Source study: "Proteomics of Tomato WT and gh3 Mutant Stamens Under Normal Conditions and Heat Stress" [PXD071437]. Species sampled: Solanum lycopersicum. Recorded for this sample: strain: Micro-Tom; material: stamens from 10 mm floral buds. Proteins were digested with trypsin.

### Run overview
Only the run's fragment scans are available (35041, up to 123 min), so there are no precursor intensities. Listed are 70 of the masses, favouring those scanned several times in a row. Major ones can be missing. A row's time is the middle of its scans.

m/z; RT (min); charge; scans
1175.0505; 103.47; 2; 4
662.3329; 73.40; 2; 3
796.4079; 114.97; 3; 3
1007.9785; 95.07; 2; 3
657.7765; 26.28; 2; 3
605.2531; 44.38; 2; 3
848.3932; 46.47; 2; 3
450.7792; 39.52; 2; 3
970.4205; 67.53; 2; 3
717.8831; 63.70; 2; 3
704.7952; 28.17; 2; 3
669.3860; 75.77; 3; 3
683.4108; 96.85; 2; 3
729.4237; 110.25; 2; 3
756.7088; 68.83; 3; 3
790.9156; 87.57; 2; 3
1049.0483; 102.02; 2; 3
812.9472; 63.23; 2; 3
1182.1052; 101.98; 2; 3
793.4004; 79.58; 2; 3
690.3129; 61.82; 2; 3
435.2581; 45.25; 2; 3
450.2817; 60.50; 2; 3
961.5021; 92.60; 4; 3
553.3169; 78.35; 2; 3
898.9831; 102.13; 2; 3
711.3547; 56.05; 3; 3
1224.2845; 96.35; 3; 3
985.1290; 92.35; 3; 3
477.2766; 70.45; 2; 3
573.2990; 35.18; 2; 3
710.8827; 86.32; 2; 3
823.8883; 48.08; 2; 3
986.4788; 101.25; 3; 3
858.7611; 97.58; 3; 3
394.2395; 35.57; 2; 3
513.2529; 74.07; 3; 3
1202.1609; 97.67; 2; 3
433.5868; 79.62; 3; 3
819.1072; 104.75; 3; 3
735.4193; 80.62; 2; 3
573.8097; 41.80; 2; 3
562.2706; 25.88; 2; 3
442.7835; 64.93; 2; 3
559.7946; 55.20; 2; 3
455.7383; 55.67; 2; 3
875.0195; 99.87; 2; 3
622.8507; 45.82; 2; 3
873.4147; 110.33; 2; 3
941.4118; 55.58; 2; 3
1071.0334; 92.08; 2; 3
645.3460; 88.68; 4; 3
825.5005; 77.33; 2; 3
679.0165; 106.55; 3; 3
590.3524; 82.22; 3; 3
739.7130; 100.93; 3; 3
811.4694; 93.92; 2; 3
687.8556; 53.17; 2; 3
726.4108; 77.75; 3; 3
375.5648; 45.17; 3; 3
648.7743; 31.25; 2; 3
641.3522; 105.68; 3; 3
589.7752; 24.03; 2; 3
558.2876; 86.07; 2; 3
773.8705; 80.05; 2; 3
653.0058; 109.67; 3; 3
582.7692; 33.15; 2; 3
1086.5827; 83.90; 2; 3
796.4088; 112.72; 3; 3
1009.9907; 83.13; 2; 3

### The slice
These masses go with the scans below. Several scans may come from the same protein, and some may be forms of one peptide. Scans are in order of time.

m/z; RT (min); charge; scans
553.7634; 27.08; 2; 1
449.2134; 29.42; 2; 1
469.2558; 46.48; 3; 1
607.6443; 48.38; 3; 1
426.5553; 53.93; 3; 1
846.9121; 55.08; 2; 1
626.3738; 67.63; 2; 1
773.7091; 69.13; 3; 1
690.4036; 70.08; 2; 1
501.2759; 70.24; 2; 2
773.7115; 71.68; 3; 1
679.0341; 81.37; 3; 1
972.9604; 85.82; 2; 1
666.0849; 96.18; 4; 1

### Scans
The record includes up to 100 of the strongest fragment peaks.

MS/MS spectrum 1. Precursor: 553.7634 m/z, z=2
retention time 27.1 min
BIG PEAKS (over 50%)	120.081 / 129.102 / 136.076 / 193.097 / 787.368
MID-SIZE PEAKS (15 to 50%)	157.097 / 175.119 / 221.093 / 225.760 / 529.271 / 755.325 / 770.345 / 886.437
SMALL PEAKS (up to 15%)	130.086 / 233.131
What it could be:
- GYVGNSPAGER	high, 90%
Matched peaks:
m/z 129.10: int(VG-CO)
m/z 136.08: Y immonium
m/z 157.10: int(VG)
m/z 175.12: y(1)+
m/z 193.10: a(2)+
m/z 221.09: b(2)+
m/z 529.27: y(5)+
m/z 770.35: y(8)-NH3+
m/z 787.37: y(8)+
m/z 886.44: y(9)+

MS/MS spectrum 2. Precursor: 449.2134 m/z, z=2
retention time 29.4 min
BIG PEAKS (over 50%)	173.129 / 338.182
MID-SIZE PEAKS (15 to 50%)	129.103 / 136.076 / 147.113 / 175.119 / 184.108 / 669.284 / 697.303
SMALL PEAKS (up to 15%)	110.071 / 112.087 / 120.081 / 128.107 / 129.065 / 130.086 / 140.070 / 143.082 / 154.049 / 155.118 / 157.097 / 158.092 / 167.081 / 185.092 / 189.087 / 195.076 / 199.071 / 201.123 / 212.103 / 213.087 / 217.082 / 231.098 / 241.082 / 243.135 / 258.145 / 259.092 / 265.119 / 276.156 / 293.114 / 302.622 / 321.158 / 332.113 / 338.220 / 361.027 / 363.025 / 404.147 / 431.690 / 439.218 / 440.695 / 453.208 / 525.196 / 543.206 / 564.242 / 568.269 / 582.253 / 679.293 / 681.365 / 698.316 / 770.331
What it could be:
- SIEEYEK	very high, 99%
Matched peaks:
m/z 129.10: y(1)-H2O+
m/z 130.09: y(1)-NH3+
m/z 136.08: Y immonium
m/z 147.11: y(1)+
m/z 173.13: a(2)+
m/z 201.12: b(2)+
m/z 231.10: int(EE-CO)
m/z 241.08: int(EE-H2O)
m/z 243.14: int(IE)
m/z 258.15: y(2)-H2O+
m/z 259.09: int(EE)
m/z 265.12: int(EY-CO)
m/z 276.16: y(2)+
m/z 293.11: int(EY)
m/z 439.22: y(3)+
m/z 679.29: y(5)-H2O+
m/z 697.30: y(5)+

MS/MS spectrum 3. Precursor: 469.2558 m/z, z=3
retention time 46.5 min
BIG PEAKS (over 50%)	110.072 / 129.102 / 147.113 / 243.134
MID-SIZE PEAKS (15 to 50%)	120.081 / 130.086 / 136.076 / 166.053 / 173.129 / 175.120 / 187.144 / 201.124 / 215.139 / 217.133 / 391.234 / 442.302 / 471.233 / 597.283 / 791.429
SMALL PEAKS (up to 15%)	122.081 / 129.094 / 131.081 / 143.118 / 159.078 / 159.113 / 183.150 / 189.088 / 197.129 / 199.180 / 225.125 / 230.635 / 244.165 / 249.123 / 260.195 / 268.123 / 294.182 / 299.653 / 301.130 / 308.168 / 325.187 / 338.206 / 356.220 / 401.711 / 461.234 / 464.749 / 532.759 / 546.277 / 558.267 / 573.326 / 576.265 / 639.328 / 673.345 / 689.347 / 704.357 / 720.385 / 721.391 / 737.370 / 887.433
What it could be:
- KSVYHASLEPFK	very high, 99%
Matched peaks:
m/z 110.07: H immonium
m/z 120.08: F immonium
m/z 129.10: y(1)-H2O+
m/z 130.09: y(1)-NH3+
m/z 136.08: Y immonium
m/z 147.11: y(1)+
m/z 230.64: b(4)-H2O++
m/z 294.18: y(2)+
m/z 299.65: b(5)-NH3++
m/z 308.17: b(5)++
m/z 391.23: y(3)+
m/z 461.23: b(4)-NH3+
m/z 464.75: y(8)++
m/z 471.23: int(VYHA)
m/z 546.28: y(9)++
m/z 639.33: y(11)++
m/z 720.39: y(6)+
m/z 791.43: y(7)+

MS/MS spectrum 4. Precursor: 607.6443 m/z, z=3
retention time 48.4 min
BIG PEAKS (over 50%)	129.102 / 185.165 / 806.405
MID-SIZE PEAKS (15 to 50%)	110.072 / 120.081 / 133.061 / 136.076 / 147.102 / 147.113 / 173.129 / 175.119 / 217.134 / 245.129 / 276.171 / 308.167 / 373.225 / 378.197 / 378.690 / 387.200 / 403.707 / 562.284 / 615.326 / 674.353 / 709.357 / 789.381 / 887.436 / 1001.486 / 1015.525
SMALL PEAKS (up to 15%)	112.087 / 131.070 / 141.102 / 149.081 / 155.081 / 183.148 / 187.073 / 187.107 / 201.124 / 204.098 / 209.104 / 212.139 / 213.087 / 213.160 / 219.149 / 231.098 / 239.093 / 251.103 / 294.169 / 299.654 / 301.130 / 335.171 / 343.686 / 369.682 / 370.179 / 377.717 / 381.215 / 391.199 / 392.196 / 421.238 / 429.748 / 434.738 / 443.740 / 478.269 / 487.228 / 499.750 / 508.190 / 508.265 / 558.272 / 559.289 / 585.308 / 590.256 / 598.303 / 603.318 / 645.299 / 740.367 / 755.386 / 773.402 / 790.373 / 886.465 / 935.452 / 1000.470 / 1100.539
Compared with scan 3, the neutral mass is about 415.17 Da heavier. Shared peaks include scan 3's b(5)++. Moved by the same mass: that scan's y(1)+ to 562.28 (y(5)+ here), y(2)+ to 709.36 (y(6)+ here), y(3)+ to 806.41 (y(7)+ here).
What it could be:
- KSVYHASLEPFKTEAN	very high, 99%
Matched peaks:
m/z 110.07: H immonium
m/z 120.08: F immonium
m/z 133.06: y(1)+
m/z 136.08: Y immonium
m/z 173.13: int(SL-CO)
m/z 187.07: y(2)-NH3+
m/z 187.11: int(SV)
m/z 201.12: int(SL)
m/z 204.10: y(2)+
m/z 209.10: int(HA)
m/z 213.09: int(TE-H2O)
m/z 217.13: int(PF-CO)
m/z 231.10: int(TE)
m/z 245.13: int(PF)
m/z 276.17: int(FK)
m/z 299.65: b(5)-NH3++
m/z 301.13: int(YH)
m/z 308.17: b(5)++
m/z 335.17: b(6)-NH3++
m/z 343.69: b(6)++
m/z 373.23: int(PFK)
m/z 378.20: b(7)-H2O++
m/z 378.69: b(7)-NH3++
m/z 387.20: b(7)++
m/z 403.71: y(7)++
m/z 434.74: b(8)-H2O++
m/z 443.74: b(8)++
m/z 478.27: b(4)+
m/z 487.23: int(SVYH)
m/z 499.75: b(9)-NH3++
m/z 508.27: b(9)++
m/z 559.29: y(10)-H2O++
m/z 562.28: y(5)+
m/z 598.30: b(5)-NH3+
m/z 603.32: int(PFKTE)
m/z 615.33: b(5)+
m/z 674.35: int(PFKTEA)
m/z 709.36: y(6)+
m/z 755.39: b(7)-H2O+
m/z 773.40: b(7)+
m/z 789.38: y(7)-NH3+
m/z 806.41: y(7)+
m/z 886.47: b(8)+
m/z 935.45: y(8)+
m/z 1015.53: b(9)+

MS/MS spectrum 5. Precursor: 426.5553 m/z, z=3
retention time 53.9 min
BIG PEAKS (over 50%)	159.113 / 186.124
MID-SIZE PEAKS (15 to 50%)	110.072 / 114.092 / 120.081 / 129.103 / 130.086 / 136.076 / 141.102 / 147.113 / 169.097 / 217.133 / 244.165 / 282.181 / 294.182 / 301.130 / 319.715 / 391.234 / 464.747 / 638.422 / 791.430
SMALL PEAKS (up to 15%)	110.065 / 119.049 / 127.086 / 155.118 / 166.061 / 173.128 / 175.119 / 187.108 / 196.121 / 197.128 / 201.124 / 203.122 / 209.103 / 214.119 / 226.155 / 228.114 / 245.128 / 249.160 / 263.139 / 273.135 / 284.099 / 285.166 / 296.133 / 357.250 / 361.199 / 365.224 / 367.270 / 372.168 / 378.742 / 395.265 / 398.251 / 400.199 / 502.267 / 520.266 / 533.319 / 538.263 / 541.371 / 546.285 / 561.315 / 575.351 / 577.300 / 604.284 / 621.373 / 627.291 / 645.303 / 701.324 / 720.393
Relative to scan 3, this peptide measures about 128.10 Da lighter. Recurring here: that scan's y(1)+, y(2)+, y(3)+, y(6)+, y(7)+, y(8)++ and y(9)++.
What it could be:
- SVYHASLEPFK	very high, 99%
Matched peaks:
m/z 110.07: H immonium
m/z 120.08: F immonium
m/z 129.10: y(1)-H2O+
m/z 130.09: y(1)-NH3+
m/z 136.08: Y immonium
m/z 147.11: y(1)+
m/z 159.11: a(2)+
m/z 169.10: b(2)-H2O+
m/z 173.13: int(SL-CO)
m/z 187.11: b(2)+
m/z 196.12: y(3)++
m/z 201.12: int(SL)
m/z 209.10: int(HA)
m/z 217.13: int(PF-CO)
m/z 245.13: int(PF)
m/z 263.14: int(VY)
m/z 273.14: int(YH-CO)
m/z 294.18: y(2)+
m/z 296.13: int(HAS)
m/z 301.13: int(YH)
m/z 372.17: int(YHA)
m/z 391.23: y(3)+
m/z 400.20: int(VYH)
m/z 464.75: y(8)++
m/z 502.27: y(4)-H2O+
m/z 546.29: y(9)++
m/z 627.29: b(6)-H2O+
m/z 645.30: b(6)+
m/z 720.39: y(6)+
m/z 791.43: y(7)+

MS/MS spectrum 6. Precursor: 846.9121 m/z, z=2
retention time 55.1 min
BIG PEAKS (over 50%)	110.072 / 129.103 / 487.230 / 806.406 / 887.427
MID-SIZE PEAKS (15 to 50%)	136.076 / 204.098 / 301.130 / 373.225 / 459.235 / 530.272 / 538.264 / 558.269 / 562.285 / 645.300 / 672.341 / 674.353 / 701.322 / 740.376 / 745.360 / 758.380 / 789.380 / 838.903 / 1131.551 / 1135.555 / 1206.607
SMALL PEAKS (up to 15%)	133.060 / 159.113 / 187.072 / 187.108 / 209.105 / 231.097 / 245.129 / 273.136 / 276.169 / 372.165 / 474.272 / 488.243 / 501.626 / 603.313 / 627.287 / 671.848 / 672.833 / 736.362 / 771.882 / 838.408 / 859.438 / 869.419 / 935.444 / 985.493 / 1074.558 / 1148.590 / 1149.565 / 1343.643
Against scan 4, the neutral mass is about 128.10 Da lighter. The peaks in common include scan 4's y(1)+, y(2)+, y(5)+, y(7)+ and y(8)+. Moved by the same mass: scan 4's b(5)+ to 487.23 (b(4)+ here), b(7)+ to 645.30 (b(6)+ here), b(8)+ to 758.38 (b(7)+ here), b(9)+ to 887.43 (b(8)+ here).
What it could be:
- SVYHASLEPFKTEAN	very high, 99%
Matched peaks:
m/z 110.07: H immonium
m/z 133.06: y(1)+
m/z 136.08: Y immonium
m/z 159.11: a(2)+
m/z 187.07: y(2)-NH3+
m/z 187.11: b(2)+
m/z 204.10: y(2)+
m/z 209.11: int(HA)
m/z 231.10: int(TE)
m/z 245.13: int(PF)
m/z 273.14: int(YH-CO)
m/z 276.17: int(FK)
m/z 301.13: int(YH)
m/z 372.17: int(YHA)
m/z 373.23: int(PFK)
m/z 459.24: a(4)+
m/z 474.27: int(PFKT)
m/z 487.23: b(4)+
m/z 530.27: a(5)+
m/z 558.27: b(5)+
m/z 562.29: y(5)+
m/z 603.31: int(PFKTE)
m/z 627.29: b(6)-H2O+
m/z 645.30: b(6)+
m/z 671.85: b(12)-H2O++
m/z 672.34: y(12)++
m/z 674.35: int(PFKTEA)
m/z 736.36: b(13)-H2O++
m/z 740.38: b(7)-H2O+
m/z 745.36: b(13)++
m/z 758.38: b(7)+
m/z 771.88: b(14)-H2O++
m/z 789.38: y(7)-NH3+
m/z 806.41: y(7)+
m/z 838.41: parent-NH3++
m/z 869.42: b(8)-H2O+
m/z 887.43: b(8)+
m/z 935.44: y(8)+
m/z 1131.55: b(10)+
m/z 1135.56: y(10)+
m/z 1206.61: y(11)+
m/z 1343.64: y(12)+

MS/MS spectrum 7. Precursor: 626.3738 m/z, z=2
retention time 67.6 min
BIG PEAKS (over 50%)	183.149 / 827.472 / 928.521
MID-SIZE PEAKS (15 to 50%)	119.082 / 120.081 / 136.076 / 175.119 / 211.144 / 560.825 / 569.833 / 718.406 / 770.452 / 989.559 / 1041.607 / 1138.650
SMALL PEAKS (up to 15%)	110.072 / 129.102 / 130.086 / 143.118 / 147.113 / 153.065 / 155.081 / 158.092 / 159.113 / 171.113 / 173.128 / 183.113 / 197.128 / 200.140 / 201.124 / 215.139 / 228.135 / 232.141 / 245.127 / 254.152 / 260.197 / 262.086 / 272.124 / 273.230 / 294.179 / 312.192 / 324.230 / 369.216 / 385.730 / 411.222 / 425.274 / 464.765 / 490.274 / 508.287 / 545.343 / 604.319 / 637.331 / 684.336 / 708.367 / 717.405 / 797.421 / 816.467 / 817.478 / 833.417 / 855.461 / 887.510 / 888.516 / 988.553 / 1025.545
What it could be:
- IPLTGPQSIIGR	very high, 99%
Matched peaks:
m/z 143.12: int(IG-CO)
m/z 155.08: int(GP)
m/z 158.09: y(1)-NH3+
m/z 171.11: int(IG)
m/z 173.13: int(SI-CO)
m/z 175.12: y(1)+
m/z 183.11: int(SI-H2O)
m/z 183.15: a(2)+
m/z 197.13: int(LT-H2O)
m/z 201.12: int(SI)
m/z 211.14: b(2)+
m/z 215.14: int(LT)
m/z 232.14: y(2)+
m/z 294.18: int(PLT-H2O)
m/z 312.19: int(PLT)
m/z 324.23: b(3)+
m/z 369.22: int(PLTG)
m/z 385.73: y(7)++
m/z 425.27: b(4)+
m/z 464.77: y(9)++
m/z 545.34: y(5)+
m/z 560.83: y(11)-H2O++
m/z 569.83: y(11)++
m/z 770.45: y(7)+
m/z 827.47: y(8)+
m/z 928.52: y(9)+
m/z 1041.61: y(10)+
m/z 1138.65: y(11)+

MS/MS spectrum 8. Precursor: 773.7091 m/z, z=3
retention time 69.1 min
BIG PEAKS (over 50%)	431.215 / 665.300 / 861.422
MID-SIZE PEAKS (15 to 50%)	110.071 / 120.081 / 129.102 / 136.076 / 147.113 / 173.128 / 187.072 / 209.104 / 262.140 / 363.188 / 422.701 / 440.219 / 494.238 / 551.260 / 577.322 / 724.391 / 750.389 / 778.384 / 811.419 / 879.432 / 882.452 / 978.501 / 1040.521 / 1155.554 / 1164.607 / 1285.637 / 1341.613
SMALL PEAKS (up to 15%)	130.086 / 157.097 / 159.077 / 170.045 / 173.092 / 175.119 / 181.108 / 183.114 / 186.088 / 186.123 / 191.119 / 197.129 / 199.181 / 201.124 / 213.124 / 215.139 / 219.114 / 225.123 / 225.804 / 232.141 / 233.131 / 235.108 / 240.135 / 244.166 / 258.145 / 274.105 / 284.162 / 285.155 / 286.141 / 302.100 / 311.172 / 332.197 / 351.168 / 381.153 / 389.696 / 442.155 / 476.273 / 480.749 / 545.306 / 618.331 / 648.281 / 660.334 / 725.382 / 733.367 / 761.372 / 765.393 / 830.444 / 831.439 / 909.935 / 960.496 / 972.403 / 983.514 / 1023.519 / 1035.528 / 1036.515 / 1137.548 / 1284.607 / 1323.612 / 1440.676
What it could be:
- HAGDLGNITVGEDGTASFTITDK	very high, 99%
Matched peaks:
m/z 110.07: H immonium
m/z 120.08: F immonium
m/z 129.10: y(1)-H2O+
m/z 130.09: y(1)-NH3+
m/z 147.11: y(1)+
m/z 157.10: int(VG)
m/z 159.08: int(GT)
m/z 173.09: y(3)-H2O++
m/z 173.13: int(TV-CO)
m/z 181.11: a(2)+
m/z 183.11: int(TV-H2O)
m/z 187.07: int(GE)
m/z 197.13: int(IT-H2O)
m/z 201.12: int(TV)
m/z 209.10: b(2)+
m/z 215.14: int(IT)
m/z 235.11: int(SF)
m/z 240.14: int(TVG-H2O)
m/z 258.15: int(TVG)
m/z 262.14: y(2)+
m/z 274.11: int(DGT)
m/z 285.16: int(LGN)
m/z 286.14: int(GDL)
m/z 302.10: int(GED)
m/z 363.19: y(3)+
m/z 381.15: b(4)+
m/z 389.70: b(8)++
m/z 431.22: b(9)-H2O++
m/z 440.22: b(9)++
m/z 476.27: y(4)+
m/z 480.75: b(10)-H2O++
m/z 494.24: b(5)+
m/z 551.26: b(6)+
m/z 577.32: y(5)+
m/z 648.28: b(7)-NH3+
m/z 665.30: b(7)+
m/z 724.39: y(6)+
m/z 750.39: a(8)+
m/z 778.38: b(8)+
m/z 811.42: y(7)+
m/z 861.42: b(9)-H2O+
m/z 879.43: b(9)+
m/z 882.45: y(8)+
m/z 960.50: b(10)-H2O+
m/z 978.50: b(10)+
m/z 983.51: y(9)+
m/z 1035.53: b(11)+
m/z 1040.52: y(10)+
m/z 1137.55: y(11)-H2O+
m/z 1155.55: y(11)+
m/z 1284.61: y(12)+
m/z 1323.61: y(13)-H2O+
m/z 1341.61: y(13)+
m/z 1440.68: y(14)+

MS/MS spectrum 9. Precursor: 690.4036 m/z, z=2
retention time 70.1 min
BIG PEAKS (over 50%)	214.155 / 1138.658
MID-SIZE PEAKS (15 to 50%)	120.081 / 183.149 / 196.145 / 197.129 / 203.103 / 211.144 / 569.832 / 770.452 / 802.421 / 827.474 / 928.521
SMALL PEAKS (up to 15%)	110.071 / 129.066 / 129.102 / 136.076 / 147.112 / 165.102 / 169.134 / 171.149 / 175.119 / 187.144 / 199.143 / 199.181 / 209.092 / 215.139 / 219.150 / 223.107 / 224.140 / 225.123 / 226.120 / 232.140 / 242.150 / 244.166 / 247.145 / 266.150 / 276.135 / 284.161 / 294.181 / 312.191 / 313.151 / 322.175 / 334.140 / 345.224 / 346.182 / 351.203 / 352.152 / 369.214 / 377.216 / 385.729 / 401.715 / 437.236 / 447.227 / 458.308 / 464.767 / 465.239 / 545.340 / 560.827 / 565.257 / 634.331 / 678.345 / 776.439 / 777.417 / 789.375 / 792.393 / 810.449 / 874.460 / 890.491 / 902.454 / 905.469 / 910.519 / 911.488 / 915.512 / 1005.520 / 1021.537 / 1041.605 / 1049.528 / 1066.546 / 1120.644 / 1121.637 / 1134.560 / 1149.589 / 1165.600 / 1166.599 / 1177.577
Against scan 7, the neutral mass is about 128.06 Da heavier. Shared peaks include scan 7's y(7)+, y(7)++, y(8)+, y(9)+, y(9)++, y(10)+, y(11)+ and y(11)++.
What it could be:
- QIPLTGPQSIIGR	very high, 99%
Matched peaks:
m/z 175.12: y(1)+
m/z 183.15: int(IP-CO)
m/z 187.14: int(LT-CO)
m/z 197.13: int(LT-H2O)
m/z 211.14: int(IP)
m/z 214.16: a(2)+
m/z 215.14: int(LT)
m/z 224.14: b(2)-H2O+
m/z 225.12: b(2)-NH3+
m/z 226.12: int(PQ)
m/z 232.14: y(2)+
m/z 242.15: b(2)+
m/z 294.18: int(PLT-H2O)
m/z 312.19: int(PLT)
m/z 313.15: int(PQS)
m/z 322.18: b(3)-NH3+
m/z 345.22: y(3)+
m/z 369.21: int(PLTG)
m/z 377.22: y(7)-NH3++
m/z 385.73: y(7)++
m/z 458.31: y(4)+
m/z 464.77: y(9)++
m/z 545.34: y(5)+
m/z 560.83: y(11)-H2O++
m/z 569.83: y(11)++
m/z 770.45: y(7)+
m/z 810.45: y(8)-NH3+
m/z 827.47: y(8)+
m/z 905.47: b(9)-NH3+
m/z 910.52: y(9)-H2O+
m/z 911.49: y(9)-NH3+
m/z 928.52: y(9)+
m/z 1041.61: y(10)+
m/z 1120.64: y(11)-H2O+
m/z 1121.64: y(11)-NH3+
m/z 1138.66: y(11)+

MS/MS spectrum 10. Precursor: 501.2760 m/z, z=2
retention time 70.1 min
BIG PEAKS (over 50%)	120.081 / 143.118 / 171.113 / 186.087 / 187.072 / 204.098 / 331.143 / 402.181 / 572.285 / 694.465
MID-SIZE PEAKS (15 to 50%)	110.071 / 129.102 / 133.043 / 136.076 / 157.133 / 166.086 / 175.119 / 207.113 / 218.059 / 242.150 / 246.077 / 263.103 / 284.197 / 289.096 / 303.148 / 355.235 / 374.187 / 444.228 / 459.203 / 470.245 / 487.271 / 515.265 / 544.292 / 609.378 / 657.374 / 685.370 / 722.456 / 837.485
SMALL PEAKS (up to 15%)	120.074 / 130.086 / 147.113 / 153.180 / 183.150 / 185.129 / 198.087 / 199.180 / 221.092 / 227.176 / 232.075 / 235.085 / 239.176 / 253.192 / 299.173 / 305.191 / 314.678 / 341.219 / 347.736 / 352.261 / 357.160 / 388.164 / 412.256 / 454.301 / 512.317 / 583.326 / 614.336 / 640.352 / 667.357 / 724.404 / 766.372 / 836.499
What it could be:
- IAC[+57.0215]GIIGLQG	very high, 98%
Matched peaks:
m/z 133.04: C(cam) immonium
m/z 157.13: a(2)+
m/z 185.13: b(2)+
m/z 186.09: y(2)-H2O+
m/z 187.07: y(2)-NH3+
m/z 204.10: y(2)+
m/z 284.20: int(GII)
m/z 289.10: int(AC[+57.0215]G)
m/z 299.17: y(3)-H2O+
m/z 331.14: int(C[+57.0215]GI)
m/z 341.22: int(GIIG)
m/z 374.19: a(4)+
m/z 402.18: b(4)+
m/z 412.26: int(IGLQ)
m/z 444.23: int(C[+57.0215]GII)
m/z 487.27: a(5)+
m/z 515.27: b(5)+
m/z 657.37: a(7)+
m/z 667.36: b(7)-H2O+
m/z 685.37: b(7)+

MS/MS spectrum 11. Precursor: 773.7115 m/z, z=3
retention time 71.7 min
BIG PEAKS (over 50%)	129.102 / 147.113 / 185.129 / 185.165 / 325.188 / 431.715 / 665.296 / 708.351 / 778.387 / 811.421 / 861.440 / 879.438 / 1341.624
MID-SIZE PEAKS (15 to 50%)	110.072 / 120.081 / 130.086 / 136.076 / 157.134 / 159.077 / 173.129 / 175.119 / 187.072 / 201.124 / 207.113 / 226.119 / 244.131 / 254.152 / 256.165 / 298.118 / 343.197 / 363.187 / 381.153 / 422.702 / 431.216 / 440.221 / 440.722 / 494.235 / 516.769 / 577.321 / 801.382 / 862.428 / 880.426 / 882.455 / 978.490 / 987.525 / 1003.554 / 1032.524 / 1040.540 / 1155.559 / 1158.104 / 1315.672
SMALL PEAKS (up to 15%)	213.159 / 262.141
The same precursor as scan 8, but 3 min later. Recurring here: that scan's y(2)+, y(3)+, y(5)+, y(7)+, y(8)+, y(10)+, y(11)+ and y(13)+.
What it could be:
- HAGDLGNITVGEDGTASFTITDK	very high, 99%
Matched peaks:
m/z 110.07: H immonium
m/z 120.08: F immonium
m/z 129.10: y(1)-H2O+
m/z 130.09: y(1)-NH3+
m/z 147.11: y(1)+
m/z 159.08: int(GT)
m/z 173.13: int(TV-CO)
m/z 187.07: int(GE)
m/z 201.12: int(TV)
m/z 244.13: y(2)-H2O+
m/z 262.14: y(2)+
m/z 363.19: y(3)+
m/z 381.15: b(4)+
m/z 431.22: b(9)-H2O++
m/z 440.22: b(9)++
m/z 494.24: b(5)+
m/z 577.32: y(5)+
m/z 665.30: b(7)+
m/z 778.39: b(8)+
m/z 811.42: y(7)+
m/z 879.44: b(9)+
m/z 882.46: y(8)+
m/z 978.49: b(10)+
m/z 1040.54: y(10)+
m/z 1155.56: y(11)+
m/z 1341.62: y(13)+

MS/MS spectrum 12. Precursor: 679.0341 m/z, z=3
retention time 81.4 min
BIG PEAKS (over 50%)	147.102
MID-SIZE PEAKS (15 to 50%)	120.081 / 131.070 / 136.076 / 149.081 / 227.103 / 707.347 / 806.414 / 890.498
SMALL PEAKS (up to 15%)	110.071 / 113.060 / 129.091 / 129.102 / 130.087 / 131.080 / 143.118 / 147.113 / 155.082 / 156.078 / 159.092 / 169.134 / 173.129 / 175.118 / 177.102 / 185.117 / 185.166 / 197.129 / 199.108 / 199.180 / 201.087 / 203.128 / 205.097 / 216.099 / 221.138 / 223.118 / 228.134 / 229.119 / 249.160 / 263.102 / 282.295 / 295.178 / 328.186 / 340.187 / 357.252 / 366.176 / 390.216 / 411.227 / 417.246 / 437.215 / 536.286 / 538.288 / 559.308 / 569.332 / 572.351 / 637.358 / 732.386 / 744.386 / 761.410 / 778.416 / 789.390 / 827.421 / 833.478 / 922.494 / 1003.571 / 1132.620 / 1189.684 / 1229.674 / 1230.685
What it could be:
- LDHAVGNVPELGPVVDYIK	very high, 99%
Matched peaks:
m/z 110.07: H immonium
m/z 129.10: y(1)-H2O+
m/z 130.09: y(1)-NH3+
m/z 136.08: Y immonium
m/z 147.11: y(1)+
m/z 228.13: int(AVG)
m/z 229.12: b(2)+
m/z 340.19: int(PEL)
m/z 366.18: b(3)+
m/z 411.23: int(PVVD)
m/z 417.25: y(7)++
m/z 437.22: b(4)+
m/z 536.29: b(5)+
m/z 538.29: y(4)+
m/z 637.36: y(5)+
m/z 707.35: b(7)+
m/z 778.42: a(8)+
m/z 789.39: b(8)-NH3+
m/z 806.41: b(8)+
m/z 833.48: y(7)+
m/z 890.50: y(8)+
m/z 1003.57: y(9)+
m/z 1132.62: y(10)+
m/z 1229.67: y(11)+
m/z 1230.69: y(11)+ isotope

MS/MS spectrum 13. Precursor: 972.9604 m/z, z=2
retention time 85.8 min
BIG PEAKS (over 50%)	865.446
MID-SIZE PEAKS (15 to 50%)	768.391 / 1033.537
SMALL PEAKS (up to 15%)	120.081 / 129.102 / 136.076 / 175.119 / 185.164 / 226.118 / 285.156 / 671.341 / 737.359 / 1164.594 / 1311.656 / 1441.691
What it could be:
- SGVGGFEFMPAPPPTYYK	high, 90%
Matched peaks:
m/z 120.08: F immonium
m/z 129.10: y(1)-H2O+
m/z 136.08: Y immonium
m/z 226.12: b(3)-H2O+
m/z 671.34: y(5)+
m/z 768.39: y(6)+
m/z 865.45: y(7)+
m/z 1033.54: y(9)+
m/z 1164.59: y(10)+
m/z 1311.66: y(11)+

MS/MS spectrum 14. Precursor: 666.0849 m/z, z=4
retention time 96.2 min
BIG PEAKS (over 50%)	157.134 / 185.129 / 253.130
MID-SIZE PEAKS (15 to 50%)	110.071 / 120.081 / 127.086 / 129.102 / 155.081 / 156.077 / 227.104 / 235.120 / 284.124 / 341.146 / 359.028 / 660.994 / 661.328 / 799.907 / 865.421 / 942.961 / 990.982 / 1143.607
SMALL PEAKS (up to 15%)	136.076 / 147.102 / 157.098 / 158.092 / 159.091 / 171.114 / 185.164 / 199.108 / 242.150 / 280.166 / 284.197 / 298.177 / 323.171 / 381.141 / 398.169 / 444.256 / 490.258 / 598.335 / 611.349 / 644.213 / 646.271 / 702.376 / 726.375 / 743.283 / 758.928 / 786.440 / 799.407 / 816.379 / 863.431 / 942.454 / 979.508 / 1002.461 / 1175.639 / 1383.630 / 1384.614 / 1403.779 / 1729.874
What it could be:
- ALVGPENPPQFKPFHWGIDFMPH	high, 90%
Matched peaks:
m/z 110.07: H immonium
m/z 120.08: F immonium
m/z 127.09: int(GP-CO)
m/z 129.10: int(VG-CO)
m/z 155.08: int(GP)
m/z 156.08: y(1)+
m/z 157.10: int(VG)
m/z 157.13: a(2)+
m/z 159.09: W immonium
m/z 171.11: int(GI)
m/z 185.13: b(2)+
m/z 199.11: int(PE-CO)
m/z 227.10: int(PE)
m/z 235.12: y(2)-H2O+
m/z 253.13: y(2)+
m/z 284.12: int(GPE)
m/z 284.20: b(3)+
m/z 323.17: int(PPQ)
m/z 341.15: int(PEN)
m/z 398.17: int(GPEN)
m/z 598.34: int(PPQFK)
m/z 646.27: y(5)+
m/z 660.99: y(16)+++
m/z 661.33: y(16)+++ isotope
m/z 942.45: y(15)++
m/z 990.98: y(16)++
m/z 1383.63: y(11)+

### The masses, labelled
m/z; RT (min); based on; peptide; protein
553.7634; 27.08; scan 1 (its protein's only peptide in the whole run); GYVGNSPAGER; Uncharacterized protein (A0A3Q7J1M1) (rests on one peptide)
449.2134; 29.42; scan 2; SIEEYEK; 4-hydroxyphenylpyruvate dioxygenase (A0A3Q7HCX5)
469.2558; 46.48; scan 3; KSVYHASLEPFK; 16DOX
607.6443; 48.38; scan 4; KSVYHASLEPFKTEAN; 16DOX
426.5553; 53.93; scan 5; SVYHASLEPFK; 16DOX
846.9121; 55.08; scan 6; SVYHASLEPFKTEAN; 16DOX
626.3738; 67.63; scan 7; IPLTGPQSIIGR; SODCC.1 (or a close relative)
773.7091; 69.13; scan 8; HAGDLGNITVGEDGTASFTITDK; SODCC.1 (or a close relative)
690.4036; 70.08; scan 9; QIPLTGPQSIIGR; SODCC.1 (or a close relative)
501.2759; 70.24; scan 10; IAC[+57.0215]GIIGLQG; SODCC.1 (or a close relative)
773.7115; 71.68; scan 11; HAGDLGNITVGEDGTASFTITDK; SODCC.1 (or a close relative)
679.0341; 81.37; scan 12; LDHAVGNVPELGPVVDYIK; 4-hydroxyphenylpyruvate dioxygenase (A0A3Q7HCX5)
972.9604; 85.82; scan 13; SGVGGFEFMPAPPPTYYK; 4-hydroxyphenylpyruvate dioxygenase (A0A3Q7HCX5)
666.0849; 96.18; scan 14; ALVGPENPPQFKPFHWGIDFMPH; 16DOX

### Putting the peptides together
- Scans 2, 12 and 13: 3 peptides of 4-hydroxyphenylpyruvate dioxygenase (LOC101257377, A0A3Q7HCX5). These scans cover residues 215-233, 318-335 and 421-427 of its 441 residues.
- Scans 3, 4, 5, 6 and 14: 5 peptides of 2-oxoglutarate-dependent dioxygenase 2 (16DOX, Q40131). These scans cover residues 300-322 and 327-342 of its 342 residues.
- Scans 7, 8, 9, 10 and 11: 4 peptides of Superoxide dismutase [Cu-Zn] 1 (SODCC.1, P14830). These scans cover residues 79-114 and 143-152 of its 152 residues. Each could also come from a close relative.